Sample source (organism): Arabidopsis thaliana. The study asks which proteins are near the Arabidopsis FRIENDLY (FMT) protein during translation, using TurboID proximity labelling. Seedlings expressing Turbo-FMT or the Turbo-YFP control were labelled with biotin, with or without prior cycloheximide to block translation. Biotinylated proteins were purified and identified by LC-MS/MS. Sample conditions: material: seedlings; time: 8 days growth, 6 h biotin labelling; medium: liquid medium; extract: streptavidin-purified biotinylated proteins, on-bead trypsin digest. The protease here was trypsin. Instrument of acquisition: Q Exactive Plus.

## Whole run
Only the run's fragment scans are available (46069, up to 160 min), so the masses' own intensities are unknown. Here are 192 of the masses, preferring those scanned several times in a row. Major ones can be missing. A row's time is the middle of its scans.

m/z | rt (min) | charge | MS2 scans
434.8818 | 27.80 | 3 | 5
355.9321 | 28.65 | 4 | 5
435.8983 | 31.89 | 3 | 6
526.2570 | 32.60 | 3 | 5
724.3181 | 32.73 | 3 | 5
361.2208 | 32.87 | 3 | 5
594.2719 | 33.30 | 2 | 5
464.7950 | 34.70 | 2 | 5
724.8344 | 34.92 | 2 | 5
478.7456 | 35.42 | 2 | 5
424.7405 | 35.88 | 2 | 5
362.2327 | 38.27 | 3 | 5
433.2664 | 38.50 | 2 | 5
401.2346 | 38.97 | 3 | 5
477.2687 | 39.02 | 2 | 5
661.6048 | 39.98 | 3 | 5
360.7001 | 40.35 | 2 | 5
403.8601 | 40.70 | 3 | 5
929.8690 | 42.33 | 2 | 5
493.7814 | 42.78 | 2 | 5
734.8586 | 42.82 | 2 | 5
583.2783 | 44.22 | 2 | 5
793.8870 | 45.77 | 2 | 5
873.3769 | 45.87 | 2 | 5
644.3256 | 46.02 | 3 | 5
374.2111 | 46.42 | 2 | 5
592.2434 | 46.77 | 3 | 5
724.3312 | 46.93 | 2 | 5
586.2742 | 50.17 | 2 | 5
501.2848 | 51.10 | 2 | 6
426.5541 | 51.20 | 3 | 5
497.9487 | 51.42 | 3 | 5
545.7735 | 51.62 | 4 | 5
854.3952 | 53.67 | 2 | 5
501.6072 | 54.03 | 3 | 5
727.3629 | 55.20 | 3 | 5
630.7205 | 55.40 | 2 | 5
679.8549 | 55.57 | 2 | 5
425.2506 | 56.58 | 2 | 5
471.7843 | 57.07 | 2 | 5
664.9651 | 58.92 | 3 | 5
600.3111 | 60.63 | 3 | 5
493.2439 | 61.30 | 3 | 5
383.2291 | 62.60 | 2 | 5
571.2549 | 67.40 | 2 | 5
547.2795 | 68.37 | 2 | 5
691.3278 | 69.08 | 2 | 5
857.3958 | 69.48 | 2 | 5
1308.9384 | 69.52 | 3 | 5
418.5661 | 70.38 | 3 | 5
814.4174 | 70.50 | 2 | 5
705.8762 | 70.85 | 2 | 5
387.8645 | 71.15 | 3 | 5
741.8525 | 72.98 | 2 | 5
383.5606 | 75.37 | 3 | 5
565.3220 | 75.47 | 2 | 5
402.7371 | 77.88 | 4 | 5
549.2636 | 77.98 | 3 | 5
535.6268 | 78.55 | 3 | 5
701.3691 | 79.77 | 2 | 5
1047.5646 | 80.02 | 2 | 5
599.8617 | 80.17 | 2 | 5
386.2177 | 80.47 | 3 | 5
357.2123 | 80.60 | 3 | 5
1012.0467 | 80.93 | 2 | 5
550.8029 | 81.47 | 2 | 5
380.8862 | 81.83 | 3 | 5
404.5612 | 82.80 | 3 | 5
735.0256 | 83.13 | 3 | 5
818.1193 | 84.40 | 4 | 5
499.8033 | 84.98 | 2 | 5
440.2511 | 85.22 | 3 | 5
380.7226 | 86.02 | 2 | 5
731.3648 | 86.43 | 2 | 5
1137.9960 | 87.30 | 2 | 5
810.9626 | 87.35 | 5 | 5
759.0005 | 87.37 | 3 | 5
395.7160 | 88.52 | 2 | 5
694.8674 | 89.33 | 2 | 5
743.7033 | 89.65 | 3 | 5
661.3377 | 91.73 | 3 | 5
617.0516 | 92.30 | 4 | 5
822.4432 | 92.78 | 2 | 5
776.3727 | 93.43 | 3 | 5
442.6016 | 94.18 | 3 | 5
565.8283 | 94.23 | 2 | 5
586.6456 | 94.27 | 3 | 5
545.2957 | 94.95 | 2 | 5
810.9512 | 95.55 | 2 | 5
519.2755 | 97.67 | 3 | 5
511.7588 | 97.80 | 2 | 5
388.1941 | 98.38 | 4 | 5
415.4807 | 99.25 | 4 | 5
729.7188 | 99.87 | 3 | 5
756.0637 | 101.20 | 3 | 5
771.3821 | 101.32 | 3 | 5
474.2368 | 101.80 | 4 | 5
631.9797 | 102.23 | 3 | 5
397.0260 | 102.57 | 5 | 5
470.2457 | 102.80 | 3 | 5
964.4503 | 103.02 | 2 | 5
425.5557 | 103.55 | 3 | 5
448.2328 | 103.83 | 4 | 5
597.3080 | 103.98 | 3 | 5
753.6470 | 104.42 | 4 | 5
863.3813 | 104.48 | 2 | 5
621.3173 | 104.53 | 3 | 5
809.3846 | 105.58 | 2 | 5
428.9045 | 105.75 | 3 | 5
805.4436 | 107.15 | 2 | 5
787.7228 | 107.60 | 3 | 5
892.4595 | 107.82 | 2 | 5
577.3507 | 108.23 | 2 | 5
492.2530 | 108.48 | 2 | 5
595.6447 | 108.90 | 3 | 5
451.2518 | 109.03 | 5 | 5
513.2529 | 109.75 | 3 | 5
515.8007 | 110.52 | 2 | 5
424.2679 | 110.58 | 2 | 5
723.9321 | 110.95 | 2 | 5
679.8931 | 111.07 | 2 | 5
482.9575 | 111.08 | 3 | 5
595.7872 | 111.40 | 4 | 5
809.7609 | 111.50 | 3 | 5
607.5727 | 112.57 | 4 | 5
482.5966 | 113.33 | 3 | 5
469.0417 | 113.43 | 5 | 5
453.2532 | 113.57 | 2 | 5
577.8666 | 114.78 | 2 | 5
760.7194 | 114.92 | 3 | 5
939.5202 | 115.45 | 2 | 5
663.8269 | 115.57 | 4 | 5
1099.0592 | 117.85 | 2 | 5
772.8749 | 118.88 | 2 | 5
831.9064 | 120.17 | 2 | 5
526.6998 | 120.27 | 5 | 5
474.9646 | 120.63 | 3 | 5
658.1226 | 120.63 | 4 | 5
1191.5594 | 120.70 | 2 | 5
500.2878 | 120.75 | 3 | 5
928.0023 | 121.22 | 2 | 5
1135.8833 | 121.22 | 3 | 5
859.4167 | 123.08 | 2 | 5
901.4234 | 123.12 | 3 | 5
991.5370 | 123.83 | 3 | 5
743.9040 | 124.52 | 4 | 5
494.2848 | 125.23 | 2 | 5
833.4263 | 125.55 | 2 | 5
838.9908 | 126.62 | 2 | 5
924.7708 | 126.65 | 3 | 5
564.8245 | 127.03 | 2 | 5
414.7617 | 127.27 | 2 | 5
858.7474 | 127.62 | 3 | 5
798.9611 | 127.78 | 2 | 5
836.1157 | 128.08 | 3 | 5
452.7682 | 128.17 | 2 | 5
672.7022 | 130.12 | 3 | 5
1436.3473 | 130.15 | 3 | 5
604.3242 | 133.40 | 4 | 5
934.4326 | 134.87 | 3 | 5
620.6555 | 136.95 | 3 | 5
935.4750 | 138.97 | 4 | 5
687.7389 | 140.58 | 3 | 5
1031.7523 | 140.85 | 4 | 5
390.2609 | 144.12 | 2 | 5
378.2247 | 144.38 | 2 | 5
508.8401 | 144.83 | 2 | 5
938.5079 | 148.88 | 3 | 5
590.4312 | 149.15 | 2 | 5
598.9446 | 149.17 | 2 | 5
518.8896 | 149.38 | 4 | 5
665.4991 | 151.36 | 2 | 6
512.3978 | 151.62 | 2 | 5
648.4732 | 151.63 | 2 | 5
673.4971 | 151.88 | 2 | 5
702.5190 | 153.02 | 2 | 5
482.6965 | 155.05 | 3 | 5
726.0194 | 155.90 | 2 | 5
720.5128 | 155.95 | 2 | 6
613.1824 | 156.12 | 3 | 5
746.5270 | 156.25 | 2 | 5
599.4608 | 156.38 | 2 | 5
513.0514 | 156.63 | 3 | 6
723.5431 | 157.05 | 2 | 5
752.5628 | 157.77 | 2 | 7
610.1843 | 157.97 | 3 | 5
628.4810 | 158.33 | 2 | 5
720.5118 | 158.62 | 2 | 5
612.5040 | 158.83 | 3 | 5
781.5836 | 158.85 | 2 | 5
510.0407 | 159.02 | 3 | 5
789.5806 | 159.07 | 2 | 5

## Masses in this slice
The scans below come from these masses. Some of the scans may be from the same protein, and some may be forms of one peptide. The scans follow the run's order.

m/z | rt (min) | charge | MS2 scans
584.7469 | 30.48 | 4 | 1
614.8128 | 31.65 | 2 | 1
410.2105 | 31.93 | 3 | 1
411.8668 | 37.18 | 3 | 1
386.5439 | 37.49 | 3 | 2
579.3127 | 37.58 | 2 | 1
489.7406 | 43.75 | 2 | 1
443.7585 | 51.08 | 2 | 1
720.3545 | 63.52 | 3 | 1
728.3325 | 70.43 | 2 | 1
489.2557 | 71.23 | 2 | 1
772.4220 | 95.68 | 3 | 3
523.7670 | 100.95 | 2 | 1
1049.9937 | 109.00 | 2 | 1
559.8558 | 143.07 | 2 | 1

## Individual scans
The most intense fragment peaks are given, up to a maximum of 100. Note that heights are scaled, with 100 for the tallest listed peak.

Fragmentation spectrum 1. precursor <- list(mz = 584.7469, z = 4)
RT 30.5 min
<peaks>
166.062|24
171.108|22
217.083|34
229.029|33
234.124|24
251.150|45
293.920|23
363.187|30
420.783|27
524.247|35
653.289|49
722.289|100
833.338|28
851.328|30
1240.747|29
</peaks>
Peptide candidates:
#1 IHSADESESKGTQDEDEDSEK (90%)
Fragment matches:
int(ES)	217.083
b2	251.150
y3	363.187
b5	524.247
b6	653.289
y6	722.289
y15-H2O++	833.338
y7	851.328

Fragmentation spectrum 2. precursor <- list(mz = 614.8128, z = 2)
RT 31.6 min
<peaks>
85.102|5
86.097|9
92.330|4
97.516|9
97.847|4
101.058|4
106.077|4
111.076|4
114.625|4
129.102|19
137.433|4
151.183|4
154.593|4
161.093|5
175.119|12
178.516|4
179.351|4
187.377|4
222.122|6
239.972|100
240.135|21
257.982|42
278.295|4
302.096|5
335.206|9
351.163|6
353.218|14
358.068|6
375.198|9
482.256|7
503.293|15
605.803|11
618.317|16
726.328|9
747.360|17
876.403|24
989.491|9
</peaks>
Peptide candidates:
#1 (-17.03)-QKLEEDKAER (99%)
Fragment matches:
imm. L/I	86.097
y1	175.119
b2-H2O	222.122
b2	240.135
b3-H2O	335.206
b3	353.218
y3	375.198
b4	482.256
y4	503.293
precursor-H2O++	605.803
y5	618.317
b6	726.328
y6	747.360
y7	876.403
y8	989.491

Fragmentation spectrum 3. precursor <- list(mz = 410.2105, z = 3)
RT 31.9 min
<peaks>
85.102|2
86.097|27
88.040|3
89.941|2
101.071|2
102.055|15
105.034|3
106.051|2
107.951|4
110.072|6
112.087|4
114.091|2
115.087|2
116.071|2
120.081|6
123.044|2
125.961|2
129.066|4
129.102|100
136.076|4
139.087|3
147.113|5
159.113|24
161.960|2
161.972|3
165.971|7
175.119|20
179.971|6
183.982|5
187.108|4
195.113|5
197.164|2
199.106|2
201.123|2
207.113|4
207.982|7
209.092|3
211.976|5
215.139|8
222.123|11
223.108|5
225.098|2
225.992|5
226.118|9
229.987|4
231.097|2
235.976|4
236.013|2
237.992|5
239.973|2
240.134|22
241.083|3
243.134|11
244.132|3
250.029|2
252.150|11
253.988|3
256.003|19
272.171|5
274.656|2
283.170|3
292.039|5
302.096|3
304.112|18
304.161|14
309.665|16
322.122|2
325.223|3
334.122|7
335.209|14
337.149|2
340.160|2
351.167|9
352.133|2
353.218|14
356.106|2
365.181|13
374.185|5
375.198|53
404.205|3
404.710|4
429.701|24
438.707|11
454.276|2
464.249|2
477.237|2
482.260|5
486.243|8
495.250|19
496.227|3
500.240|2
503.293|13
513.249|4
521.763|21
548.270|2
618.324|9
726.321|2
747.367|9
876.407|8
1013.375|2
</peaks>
Same neutral mass as scan 2, at another charge and at about the same time. Recurring here: that scan's b4, b6, y1, y3, y4, y5, y6 and y7.
Peptide candidates:
#1 (-17.03)-QKLEEDKAER (99%)
Fragment matches:
imm. L/I	86.097
imm. D	88.040
imm. Q	101.071
imm. E	102.055
imm. R-NH3	112.087
y1	175.119
int(LE-CO)	215.139
b2-H2O	222.123
b2-NH3	223.108
b2	240.134
int(LE)	243.134
y4++	252.150
y2	304.161
y5++	309.665
a3	325.223
b3-H2O	335.209
b3	353.218
y6-H2O++	365.181
y6++	374.185
y3	375.198
precursor-H2O+++	404.205
y7-H2O++	429.701
y7++	438.707
b4-H2O	464.249
b4	482.260
y8-H2O++	486.243
y8++	495.250
y4	503.293
y5	618.324
b6	726.321
y6	747.367
y7	876.407

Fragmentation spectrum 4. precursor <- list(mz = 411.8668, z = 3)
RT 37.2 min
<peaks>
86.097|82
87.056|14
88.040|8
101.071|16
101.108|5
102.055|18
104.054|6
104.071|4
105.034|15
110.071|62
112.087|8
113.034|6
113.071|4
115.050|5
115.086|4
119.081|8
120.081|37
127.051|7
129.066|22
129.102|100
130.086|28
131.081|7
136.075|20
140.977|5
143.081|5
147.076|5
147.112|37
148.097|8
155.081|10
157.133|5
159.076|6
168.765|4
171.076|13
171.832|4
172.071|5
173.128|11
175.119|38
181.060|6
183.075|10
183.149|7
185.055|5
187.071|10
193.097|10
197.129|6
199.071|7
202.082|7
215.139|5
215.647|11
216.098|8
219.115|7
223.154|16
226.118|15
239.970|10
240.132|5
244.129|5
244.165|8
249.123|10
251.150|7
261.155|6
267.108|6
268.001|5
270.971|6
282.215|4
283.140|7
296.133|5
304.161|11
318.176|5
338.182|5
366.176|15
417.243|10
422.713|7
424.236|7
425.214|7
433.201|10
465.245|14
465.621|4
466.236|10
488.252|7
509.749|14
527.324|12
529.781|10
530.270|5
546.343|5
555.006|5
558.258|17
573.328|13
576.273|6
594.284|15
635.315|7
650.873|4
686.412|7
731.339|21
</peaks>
Peptide candidates:
#1 TNSSLHEFGNK (99%)
Fragment matches:
imm. L/I	86.097
imm. N	87.056
imm. K	101.108
imm. E	102.055
imm. H	110.071
imm. F	120.081
y1-H2O	129.102
y1-NH3	130.086
y2++	131.081
y1	147.112
b2-NH3	199.071
b2	216.098
y2-NH3	244.129
y2	261.155
y3	318.176
int(SLH)	338.182
y6++	366.176
y7++	422.713
int(SSLH)	425.214
y4	465.245
y8++	466.236
y9++	509.749
y10-NH3++	558.258
y5-H2O	576.273
y5	594.284
y6	731.339

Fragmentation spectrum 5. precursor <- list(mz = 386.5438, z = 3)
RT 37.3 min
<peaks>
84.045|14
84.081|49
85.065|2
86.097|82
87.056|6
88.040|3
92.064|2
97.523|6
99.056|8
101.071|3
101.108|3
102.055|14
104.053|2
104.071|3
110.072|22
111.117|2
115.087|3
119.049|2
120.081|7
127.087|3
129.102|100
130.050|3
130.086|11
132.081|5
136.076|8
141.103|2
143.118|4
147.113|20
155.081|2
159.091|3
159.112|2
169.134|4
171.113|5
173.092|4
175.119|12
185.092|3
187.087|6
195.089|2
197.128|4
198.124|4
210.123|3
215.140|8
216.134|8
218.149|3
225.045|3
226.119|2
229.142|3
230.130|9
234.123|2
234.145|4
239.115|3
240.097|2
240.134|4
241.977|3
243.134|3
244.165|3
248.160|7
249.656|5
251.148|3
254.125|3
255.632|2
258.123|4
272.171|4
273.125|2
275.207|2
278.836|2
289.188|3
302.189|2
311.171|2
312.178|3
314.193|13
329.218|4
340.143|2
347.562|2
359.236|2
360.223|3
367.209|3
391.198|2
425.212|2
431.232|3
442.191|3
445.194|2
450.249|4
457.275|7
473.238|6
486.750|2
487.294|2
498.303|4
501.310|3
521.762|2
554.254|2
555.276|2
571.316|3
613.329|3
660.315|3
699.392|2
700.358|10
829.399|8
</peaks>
Peptide candidates:
#1 SKIESDLHTK (99%)
Fragment matches:
imm. E-H2O	84.045
imm. K-NH3	84.081
imm. L/I	86.097
imm. D	88.040
imm. K	101.108
imm. E	102.055
imm. H	110.072
y1-H2O	129.102
y1-NH3	130.086
y1	147.113
b2-H2O	198.124
b2	216.134
y2	248.160
y4++	249.656
b3	329.218
y3-H2O	367.209
int(IESD)	445.194
y4	498.303
y5	613.329
b6	660.315
y6	700.358
y7	829.399

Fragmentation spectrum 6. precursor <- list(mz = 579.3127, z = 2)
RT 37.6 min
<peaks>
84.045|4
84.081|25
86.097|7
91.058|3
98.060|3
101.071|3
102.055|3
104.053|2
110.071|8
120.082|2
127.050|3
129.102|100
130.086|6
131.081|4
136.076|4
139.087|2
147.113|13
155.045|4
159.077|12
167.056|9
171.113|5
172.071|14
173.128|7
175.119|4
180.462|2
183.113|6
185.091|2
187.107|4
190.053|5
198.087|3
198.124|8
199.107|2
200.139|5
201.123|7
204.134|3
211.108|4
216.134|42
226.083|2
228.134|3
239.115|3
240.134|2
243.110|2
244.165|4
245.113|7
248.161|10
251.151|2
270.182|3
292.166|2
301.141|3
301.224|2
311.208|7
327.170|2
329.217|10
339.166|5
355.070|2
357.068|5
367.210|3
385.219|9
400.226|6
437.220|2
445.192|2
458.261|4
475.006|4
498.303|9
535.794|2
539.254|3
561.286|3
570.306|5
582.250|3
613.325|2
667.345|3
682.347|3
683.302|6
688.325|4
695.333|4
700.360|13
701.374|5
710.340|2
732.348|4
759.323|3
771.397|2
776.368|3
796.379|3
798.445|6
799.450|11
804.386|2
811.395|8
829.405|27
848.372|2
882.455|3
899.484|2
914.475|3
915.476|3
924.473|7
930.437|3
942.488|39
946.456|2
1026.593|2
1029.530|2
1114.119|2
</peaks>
The same neutral mass as scan 5, in a different charge state and at about the same time. The peaks in common include scan 5's b2, b3, y1, y2, y4, y5, y6 and y7.
Peptide candidates:
#1 SKIESDLHTK (99%)
Fragment matches:
imm. E-H2O	84.045
imm. K-NH3	84.081
imm. L/I	86.097
imm. E	102.055
imm. H	110.071
y1-H2O	129.102
y1-NH3	130.086
y1	147.113
b2-H2O	198.124
b2-NH3	199.107
b2	216.134
y2	248.161
a3	301.224
b3-H2O	311.208
b3	329.217
y3-H2O	367.210
y3	385.219
int(IESD)	445.192
b4	458.261
y4	498.303
y9++	535.794
precursor-H2O++	570.306
y5	613.325
y6-H2O	682.347
y6	700.360
y7-H2O	811.395
y7	829.405
y8-H2O	924.473
y8	942.488

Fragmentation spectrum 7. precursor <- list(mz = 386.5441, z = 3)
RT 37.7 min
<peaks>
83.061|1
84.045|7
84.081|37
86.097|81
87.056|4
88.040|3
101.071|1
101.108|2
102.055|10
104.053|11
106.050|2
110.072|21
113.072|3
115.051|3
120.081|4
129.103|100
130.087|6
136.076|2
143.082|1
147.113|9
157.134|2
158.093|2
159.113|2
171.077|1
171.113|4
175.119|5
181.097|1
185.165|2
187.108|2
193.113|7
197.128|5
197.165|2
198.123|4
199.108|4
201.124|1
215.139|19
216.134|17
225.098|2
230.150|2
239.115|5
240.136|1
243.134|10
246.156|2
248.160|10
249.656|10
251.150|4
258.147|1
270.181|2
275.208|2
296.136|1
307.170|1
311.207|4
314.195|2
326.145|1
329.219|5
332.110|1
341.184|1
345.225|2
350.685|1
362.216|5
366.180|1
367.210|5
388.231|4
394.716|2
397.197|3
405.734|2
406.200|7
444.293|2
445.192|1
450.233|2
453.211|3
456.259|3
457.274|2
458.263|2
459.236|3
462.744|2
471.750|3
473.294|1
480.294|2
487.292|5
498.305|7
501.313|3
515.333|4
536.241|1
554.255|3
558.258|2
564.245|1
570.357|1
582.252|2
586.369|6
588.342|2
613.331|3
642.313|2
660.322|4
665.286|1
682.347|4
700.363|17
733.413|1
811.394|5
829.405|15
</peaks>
The same neutral mass as scan 6, at another charge and at about the same time. Shared peaks include scan 6's b3, b4, y1, y2, y4, y5, y6 and y7.
Peptide candidates:
#1 SKIESDLHTK (99%)
Fragment matches:
imm. E-H2O	84.045
imm. K-NH3	84.081
imm. L/I	86.097
imm. D	88.040
imm. K	101.108
imm. E	102.055
imm. H	110.072
y1-H2O	129.103
y1-NH3	130.087
y1	147.113
y3++	193.113
b2-H2O	198.123
b2-NH3	199.108
int(IE-CO)	215.139
b2	216.134
y2-H2O	230.150
int(HT)	239.115
int(IE)	243.134
y2	248.160
y4++	249.656
int(LH)	251.150
y5++	307.170
b3-H2O	311.207
b3	329.219
int(ESD)	332.110
y6++	350.685
int(DLH)	366.180
y3-H2O	367.210
y7-H2O++	406.200
int(IESD)	445.192
int(SDLH)	453.211
b4	458.263
y8-H2O++	462.744
y8++	471.750
y4-H2O	480.294
y4	498.305
y5	613.331
b6-H2O	642.313
b6	660.322
y6-H2O	682.347
y6	700.363
y7-H2O	811.394
y7	829.405
Looks chimeric with: GGMTSHAAVVAR [z=3] - b2 115.051, y1 175.119, y2 246.156, y3 345.225, y4 444.293, y5 515.333, y6 586.369

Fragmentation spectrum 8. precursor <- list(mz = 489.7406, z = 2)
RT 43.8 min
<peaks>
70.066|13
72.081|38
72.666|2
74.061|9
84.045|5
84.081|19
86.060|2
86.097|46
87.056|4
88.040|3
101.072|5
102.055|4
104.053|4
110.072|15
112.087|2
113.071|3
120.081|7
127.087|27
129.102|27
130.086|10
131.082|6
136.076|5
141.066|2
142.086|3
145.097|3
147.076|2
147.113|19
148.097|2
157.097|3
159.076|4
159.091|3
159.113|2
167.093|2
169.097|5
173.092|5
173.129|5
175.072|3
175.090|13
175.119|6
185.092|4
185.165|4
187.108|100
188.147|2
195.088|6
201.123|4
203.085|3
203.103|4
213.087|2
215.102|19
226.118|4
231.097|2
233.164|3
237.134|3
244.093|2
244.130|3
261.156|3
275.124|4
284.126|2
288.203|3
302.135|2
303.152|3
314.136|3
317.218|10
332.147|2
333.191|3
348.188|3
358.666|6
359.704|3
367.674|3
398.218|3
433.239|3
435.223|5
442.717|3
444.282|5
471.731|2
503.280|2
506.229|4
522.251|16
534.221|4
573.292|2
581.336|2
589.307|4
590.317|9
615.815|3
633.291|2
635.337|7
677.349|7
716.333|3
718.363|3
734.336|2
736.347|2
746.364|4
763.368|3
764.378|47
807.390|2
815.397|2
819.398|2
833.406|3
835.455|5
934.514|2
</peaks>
Peptide candidates:
#1 DVSSSADGLK (99%)
Fragment matches:
imm. V	72.081
imm. K-NH3	84.081
imm. L/I	86.097
a1	88.040
y1-H2O	129.102
y1-NH3	130.086
int(SA-CO)	131.082
int(SA-H2O)	141.066
int(SS-CO)	147.076
y1	147.113
int(SA)	159.076
int(SS)	175.072
a2	187.108
b2	215.102
int(ADG)	244.093
b3-H2O	284.126
b3	302.135
y3	317.218
y5	503.280
y6-NH3	573.292
y6	590.317
y7	677.349
y8-H2O	746.364
y8	764.378
Looks chimeric with: AMGHHVTVISSSNK [z=3] - b2 203.085, y2 261.156, y3 348.188, y4 435.223, y5 522.251, b5 534.221, b6 633.291, y6 635.337, b7 734.336, b8 833.406, y8 835.455, y9 934.514

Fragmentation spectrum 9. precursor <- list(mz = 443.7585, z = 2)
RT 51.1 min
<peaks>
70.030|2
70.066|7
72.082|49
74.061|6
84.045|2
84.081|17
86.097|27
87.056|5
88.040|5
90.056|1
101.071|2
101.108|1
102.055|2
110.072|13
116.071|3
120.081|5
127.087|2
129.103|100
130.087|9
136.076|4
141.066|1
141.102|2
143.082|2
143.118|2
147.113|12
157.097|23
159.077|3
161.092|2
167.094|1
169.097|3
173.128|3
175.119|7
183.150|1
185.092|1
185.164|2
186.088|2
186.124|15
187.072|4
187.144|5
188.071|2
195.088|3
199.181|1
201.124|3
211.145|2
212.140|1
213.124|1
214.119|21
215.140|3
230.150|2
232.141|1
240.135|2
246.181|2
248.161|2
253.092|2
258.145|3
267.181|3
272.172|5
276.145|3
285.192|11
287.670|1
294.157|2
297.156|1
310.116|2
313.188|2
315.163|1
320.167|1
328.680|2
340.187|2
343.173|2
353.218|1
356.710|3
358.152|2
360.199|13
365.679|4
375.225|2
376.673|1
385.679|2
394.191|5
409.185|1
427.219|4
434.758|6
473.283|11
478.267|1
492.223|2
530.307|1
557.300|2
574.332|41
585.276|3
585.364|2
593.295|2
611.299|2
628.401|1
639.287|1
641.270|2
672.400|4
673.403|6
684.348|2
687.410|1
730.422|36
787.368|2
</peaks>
Peptide candidates:
#1 GVGVTIGQR (99%)
Fragment matches:
imm. V	72.082
imm. T	74.061
imm. Q-NH3	84.045
imm. L/I	86.097
imm. Q	101.071
a2	129.103
b2	157.097
int(VT-CO)	173.128
y1	175.119
int(GQ)	186.088
a3	186.124
int(TI-CO)	187.144
int(VT)	201.124
b3	214.119
int(TI)	215.140
int(GVT-H2O)	240.135
int(GVT)	258.145
a4	285.192
y5++	287.670
b4	313.188
y3-NH3	343.173
y7-H2O++	356.710
y3	360.199
precursor-H2O++	434.758
y4	473.283
y5-NH3	557.300
y5	574.332
y6	673.403
y7	730.422

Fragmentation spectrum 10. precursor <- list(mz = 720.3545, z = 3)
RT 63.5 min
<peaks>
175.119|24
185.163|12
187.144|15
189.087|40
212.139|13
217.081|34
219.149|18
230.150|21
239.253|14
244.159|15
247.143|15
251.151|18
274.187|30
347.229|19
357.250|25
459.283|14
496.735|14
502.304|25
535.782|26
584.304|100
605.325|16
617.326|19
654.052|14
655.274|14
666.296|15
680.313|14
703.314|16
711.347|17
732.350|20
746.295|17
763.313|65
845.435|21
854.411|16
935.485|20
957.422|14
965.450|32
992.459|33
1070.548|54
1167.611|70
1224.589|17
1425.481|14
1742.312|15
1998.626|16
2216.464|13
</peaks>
Peptide candidates:
#1 KTPGNDHQNPPQIDDVEVR (99%)
Fragment matches:
y1	175.119
b2-H2O	212.139
b2	230.150
y2	274.187
b9++	496.735
y4	502.304
y9++	535.782
y10++	584.304
y5	617.326
y6	732.350
y7	845.435
y17++	965.450
b9	992.459
y9	1070.548
y10	1167.611

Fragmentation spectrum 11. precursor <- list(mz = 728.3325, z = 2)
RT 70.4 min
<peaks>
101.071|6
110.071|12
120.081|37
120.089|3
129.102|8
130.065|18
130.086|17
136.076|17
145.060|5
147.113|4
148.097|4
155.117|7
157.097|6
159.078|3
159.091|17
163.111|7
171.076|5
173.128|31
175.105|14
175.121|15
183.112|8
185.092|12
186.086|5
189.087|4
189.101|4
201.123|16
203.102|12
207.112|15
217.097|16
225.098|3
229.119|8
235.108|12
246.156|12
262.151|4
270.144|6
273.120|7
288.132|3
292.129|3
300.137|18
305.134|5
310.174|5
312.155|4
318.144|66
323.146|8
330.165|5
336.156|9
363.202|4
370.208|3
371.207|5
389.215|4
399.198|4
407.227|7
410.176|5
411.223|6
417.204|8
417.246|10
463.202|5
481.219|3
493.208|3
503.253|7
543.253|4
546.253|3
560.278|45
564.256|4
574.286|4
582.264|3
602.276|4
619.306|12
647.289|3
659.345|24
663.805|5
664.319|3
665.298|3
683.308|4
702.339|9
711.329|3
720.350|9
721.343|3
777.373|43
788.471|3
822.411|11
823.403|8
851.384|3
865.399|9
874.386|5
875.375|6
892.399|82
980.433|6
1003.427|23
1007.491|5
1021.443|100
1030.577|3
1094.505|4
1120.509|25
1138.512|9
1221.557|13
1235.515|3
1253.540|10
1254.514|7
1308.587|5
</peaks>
Peptide candidates:
#1 FSTVEN(+0.98)GTSDIER (99%)
Fragment matches:
imm. F	120.081
int(GT)	159.078
int(ST-H2O)	171.076
int(TV-CO)	173.128
y1	175.121
int(TV-H2O)	183.112
int(ST)	189.087
int(TV)	201.123
a2	207.112
b2-H2O	217.097
int(VE)	229.119
b2	235.108
int(TVE-H2O)	312.155
b3-H2O	318.144
int(TVE)	330.165
b3	336.156
y3	417.246
b5-H2O	546.253
y5-NH3	602.276
y5	619.306
y6-H2O	702.339
y6	720.350
y7	777.373
y8-H2O	874.386
y8-NH3	875.375
y8	892.399
y9-H2O	1003.427
y9	1021.443
y10	1120.509
y11	1221.557
y12	1308.587

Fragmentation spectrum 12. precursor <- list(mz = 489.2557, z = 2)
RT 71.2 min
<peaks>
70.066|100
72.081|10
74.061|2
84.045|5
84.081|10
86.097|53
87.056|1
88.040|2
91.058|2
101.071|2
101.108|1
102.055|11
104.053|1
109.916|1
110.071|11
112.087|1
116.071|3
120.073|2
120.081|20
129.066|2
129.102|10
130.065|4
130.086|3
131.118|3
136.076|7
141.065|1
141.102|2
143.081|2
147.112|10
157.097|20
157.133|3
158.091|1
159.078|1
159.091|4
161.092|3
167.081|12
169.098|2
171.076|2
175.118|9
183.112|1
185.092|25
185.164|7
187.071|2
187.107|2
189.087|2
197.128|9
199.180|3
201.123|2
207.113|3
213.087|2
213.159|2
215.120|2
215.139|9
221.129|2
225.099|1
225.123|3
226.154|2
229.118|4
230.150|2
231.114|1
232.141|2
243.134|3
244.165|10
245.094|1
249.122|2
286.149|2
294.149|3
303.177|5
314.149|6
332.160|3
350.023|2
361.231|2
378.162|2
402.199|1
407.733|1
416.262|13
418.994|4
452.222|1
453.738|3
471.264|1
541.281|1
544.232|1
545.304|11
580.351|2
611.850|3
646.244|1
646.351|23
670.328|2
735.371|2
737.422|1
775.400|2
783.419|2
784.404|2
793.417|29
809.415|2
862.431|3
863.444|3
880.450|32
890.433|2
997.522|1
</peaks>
Peptide candidates:
#1 PSFTEIAGR (99%)
Fragment matches:
imm. P	70.066
imm. T	74.061
imm. E-H2O	84.045
imm. L/I	86.097
int(AG-CO)	101.071
imm. E	102.055
imm. R-NH3	112.087
imm. F	120.081
int(AG)	129.066
a2	157.097
y1-NH3	158.091
b2-H2O	167.081
y1	175.118
b2	185.092
int(EI-CO)	215.139
int(FT-CO)	221.129
int(EI-H2O)	225.123
int(FT-H2O)	231.114
y2	232.141
int(EI)	243.134
int(FT)	249.122
y3-NH3	286.149
y3	303.177
b3-H2O	314.149
b3	332.160
int(FTE)	378.162
y4	416.262
y5	545.304
y6	646.351
y7	793.417
y8	880.450

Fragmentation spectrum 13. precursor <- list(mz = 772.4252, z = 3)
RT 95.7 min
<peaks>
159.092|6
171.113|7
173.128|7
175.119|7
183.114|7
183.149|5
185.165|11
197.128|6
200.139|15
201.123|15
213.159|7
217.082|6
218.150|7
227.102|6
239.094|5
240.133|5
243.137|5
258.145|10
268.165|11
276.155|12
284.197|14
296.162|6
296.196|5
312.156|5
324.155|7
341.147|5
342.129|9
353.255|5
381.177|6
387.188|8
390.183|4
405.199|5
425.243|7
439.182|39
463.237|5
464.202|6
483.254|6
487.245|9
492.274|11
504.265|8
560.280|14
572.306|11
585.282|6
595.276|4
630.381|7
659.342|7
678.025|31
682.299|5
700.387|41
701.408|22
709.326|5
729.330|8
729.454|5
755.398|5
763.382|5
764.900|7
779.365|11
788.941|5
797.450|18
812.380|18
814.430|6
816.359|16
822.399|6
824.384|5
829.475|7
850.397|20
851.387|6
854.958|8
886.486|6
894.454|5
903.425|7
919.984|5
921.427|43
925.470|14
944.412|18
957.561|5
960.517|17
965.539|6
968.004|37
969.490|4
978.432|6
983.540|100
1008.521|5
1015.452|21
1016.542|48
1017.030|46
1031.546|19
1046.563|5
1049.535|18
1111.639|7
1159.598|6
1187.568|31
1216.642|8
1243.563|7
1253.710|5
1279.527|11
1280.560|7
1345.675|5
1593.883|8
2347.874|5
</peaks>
Peptide candidates:
#1 LGLPPEDPATAAAKPSVPVVEEK (99%)
Fragment matches:
b2	171.113
y2-H2O	258.145
int(GLP)	268.165
y2	276.155
b3	284.197
int(VPV)	296.196
int(PPE)	324.155
int(PED)	342.129
y3-H2O	387.188
y3	405.199
int(PPED)	439.182
int(PATAAA)	483.254
y4-NH3	487.245
y9++	492.274
y4	504.265
y20+++	678.025
y6	700.387
y16-NH3++	788.941
y16++	797.450
y17++	854.958
y8	886.486
y9-H2O	965.539
y19++	968.004
y9	983.540
y20++	1016.542
y10	1111.639
y12	1253.710
y16	1593.883

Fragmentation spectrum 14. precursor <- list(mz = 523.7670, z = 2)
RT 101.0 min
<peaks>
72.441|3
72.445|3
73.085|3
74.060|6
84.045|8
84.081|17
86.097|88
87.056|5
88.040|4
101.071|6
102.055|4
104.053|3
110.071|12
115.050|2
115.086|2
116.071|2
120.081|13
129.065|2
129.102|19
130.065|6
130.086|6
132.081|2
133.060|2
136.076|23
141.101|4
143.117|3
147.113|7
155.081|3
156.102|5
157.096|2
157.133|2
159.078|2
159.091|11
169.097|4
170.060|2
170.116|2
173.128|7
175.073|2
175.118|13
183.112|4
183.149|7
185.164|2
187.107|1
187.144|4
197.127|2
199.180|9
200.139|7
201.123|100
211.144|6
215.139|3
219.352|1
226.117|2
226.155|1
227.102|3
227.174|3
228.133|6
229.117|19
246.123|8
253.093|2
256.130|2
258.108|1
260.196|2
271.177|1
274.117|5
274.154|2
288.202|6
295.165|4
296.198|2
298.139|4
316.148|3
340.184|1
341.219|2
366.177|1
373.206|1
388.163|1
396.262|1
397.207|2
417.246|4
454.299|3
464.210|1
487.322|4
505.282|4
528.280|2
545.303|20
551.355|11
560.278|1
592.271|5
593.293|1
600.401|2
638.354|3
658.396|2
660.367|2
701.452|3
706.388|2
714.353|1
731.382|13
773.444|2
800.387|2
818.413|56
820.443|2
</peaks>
Peptide candidates:
#1 DISWQELR (99%)
Fragment matches:
imm. E-H2O	84.045
imm. L/I	86.097
a1	88.040
imm. Q	101.071
imm. E	102.055
imm. W	159.091
y1	175.118
a2	201.123
b2	229.117
int(SW-CO)	246.123
int(QE)	258.108
y2-NH3	271.177
int(SW)	274.117
y2	288.202
b3-H2O	298.139
b3	316.148
y3	417.246
y4-NH3	528.280
y4	545.303
y5-NH3	714.353
y5	731.382
y6	818.413

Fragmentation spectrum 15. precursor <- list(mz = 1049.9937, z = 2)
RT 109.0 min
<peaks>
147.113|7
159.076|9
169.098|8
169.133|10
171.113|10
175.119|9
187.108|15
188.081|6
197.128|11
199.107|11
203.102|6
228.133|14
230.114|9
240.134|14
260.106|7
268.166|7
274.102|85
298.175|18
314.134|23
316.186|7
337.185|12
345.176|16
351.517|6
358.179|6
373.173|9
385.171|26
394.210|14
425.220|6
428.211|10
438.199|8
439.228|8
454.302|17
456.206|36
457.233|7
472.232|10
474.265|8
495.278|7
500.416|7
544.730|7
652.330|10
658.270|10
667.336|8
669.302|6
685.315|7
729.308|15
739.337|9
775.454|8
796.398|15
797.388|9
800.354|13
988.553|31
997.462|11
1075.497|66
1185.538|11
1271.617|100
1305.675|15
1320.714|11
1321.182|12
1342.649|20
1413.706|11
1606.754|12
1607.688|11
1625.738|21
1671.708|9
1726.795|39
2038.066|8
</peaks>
Peptide candidates:
#1 SADVPTDAAPVPMEIDVDEK (90%)
Fragment matches:
y1	147.113
b2	159.076
int(AAP)	240.134
int(APV)	268.166
b3	274.102
int(VPT)	298.175
int(PTD)	314.134
a4	345.176
b4	373.173
int(PTDA)	385.171
int(PVPM)	425.220
int(PTDAA)	456.206
y4-H2O	472.232
y19-H2O++	997.462
y9	1075.497
y11	1271.617
y12	1342.649
y13	1413.706

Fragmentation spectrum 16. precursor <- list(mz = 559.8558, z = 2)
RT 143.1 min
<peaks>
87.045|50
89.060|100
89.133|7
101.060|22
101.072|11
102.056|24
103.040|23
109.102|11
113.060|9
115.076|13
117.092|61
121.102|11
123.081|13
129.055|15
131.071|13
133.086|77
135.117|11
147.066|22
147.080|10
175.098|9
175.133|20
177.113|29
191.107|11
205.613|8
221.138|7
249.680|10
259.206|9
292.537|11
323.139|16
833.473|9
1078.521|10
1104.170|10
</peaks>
Peptide candidates: not identified

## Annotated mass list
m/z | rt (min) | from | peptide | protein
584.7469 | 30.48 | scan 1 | IHSADESESKGTQDEDEDSEK | ubiquitinyl hydrolase 1 (A0A7G2DRW9)
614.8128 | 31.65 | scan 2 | (-17.03)-QKLEEDKAER | ubiquitinyl hydrolase 1 (A0A7G2DRW9)
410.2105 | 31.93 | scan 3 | (-17.03)-QKLEEDKAER | ubiquitinyl hydrolase 1 (A0A7G2DRW9)
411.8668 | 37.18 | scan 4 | TNSSLHEFGNK | RAF20
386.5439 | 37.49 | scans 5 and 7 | SKIESDLHTK | a variant or close relative of ubiquitinyl hydrolase 1 (A0A7G2DRW9)
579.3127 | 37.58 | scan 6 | SKIESDLHTK | a variant or close relative of ubiquitinyl hydrolase 1 (A0A7G2DRW9)
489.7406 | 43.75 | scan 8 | DVSSSADGLK | UPL2
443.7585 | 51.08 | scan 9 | GVGVTIGQR | UPL2 (or a close relative)
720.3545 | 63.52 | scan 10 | KTPGNDHQNPPQIDDVEVR | RAF20
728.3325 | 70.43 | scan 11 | FSTVEN(+0.98)GTSDIER | RAF20
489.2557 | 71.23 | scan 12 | PSFTEIAGR | RAF20
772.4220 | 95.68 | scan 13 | LGLPPEDPATAAAKPSVPVVEEK | ubiquitinyl hydrolase 1 (A0A7G2DRW9)
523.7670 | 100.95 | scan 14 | DISWQELR | RAF20
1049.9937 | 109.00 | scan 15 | SADVPTDAAPVPMEIDVDEK | UPL2
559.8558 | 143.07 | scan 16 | unlabelled | -

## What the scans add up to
- Scans 1, 2, 3, 5, 6, 7 and 13: 4 peptides of ubiquitinyl hydrolase 1 (AT9943_LOCUS350, A0A7G2DRW9) or of its close relatives.
- Scans 4, 10, 11, 12 and 14: 5 peptides of RAF-like serine/threonine-protein kinase 20 (RAF20, Q9SAJ2). These scans cover residues 115-138, 211-218, 527-545 and 1218-1226 of its 1248 residues.
- Scans 8, 9 and 15: 3 peptides of E3 ubiquitin-protein ligase UPL2 (UPL2, Q8H0T4). These scans cover residues 678-697 and 2745-2763 of its 3658 residues. 1 of the peptides could also come from a close relative.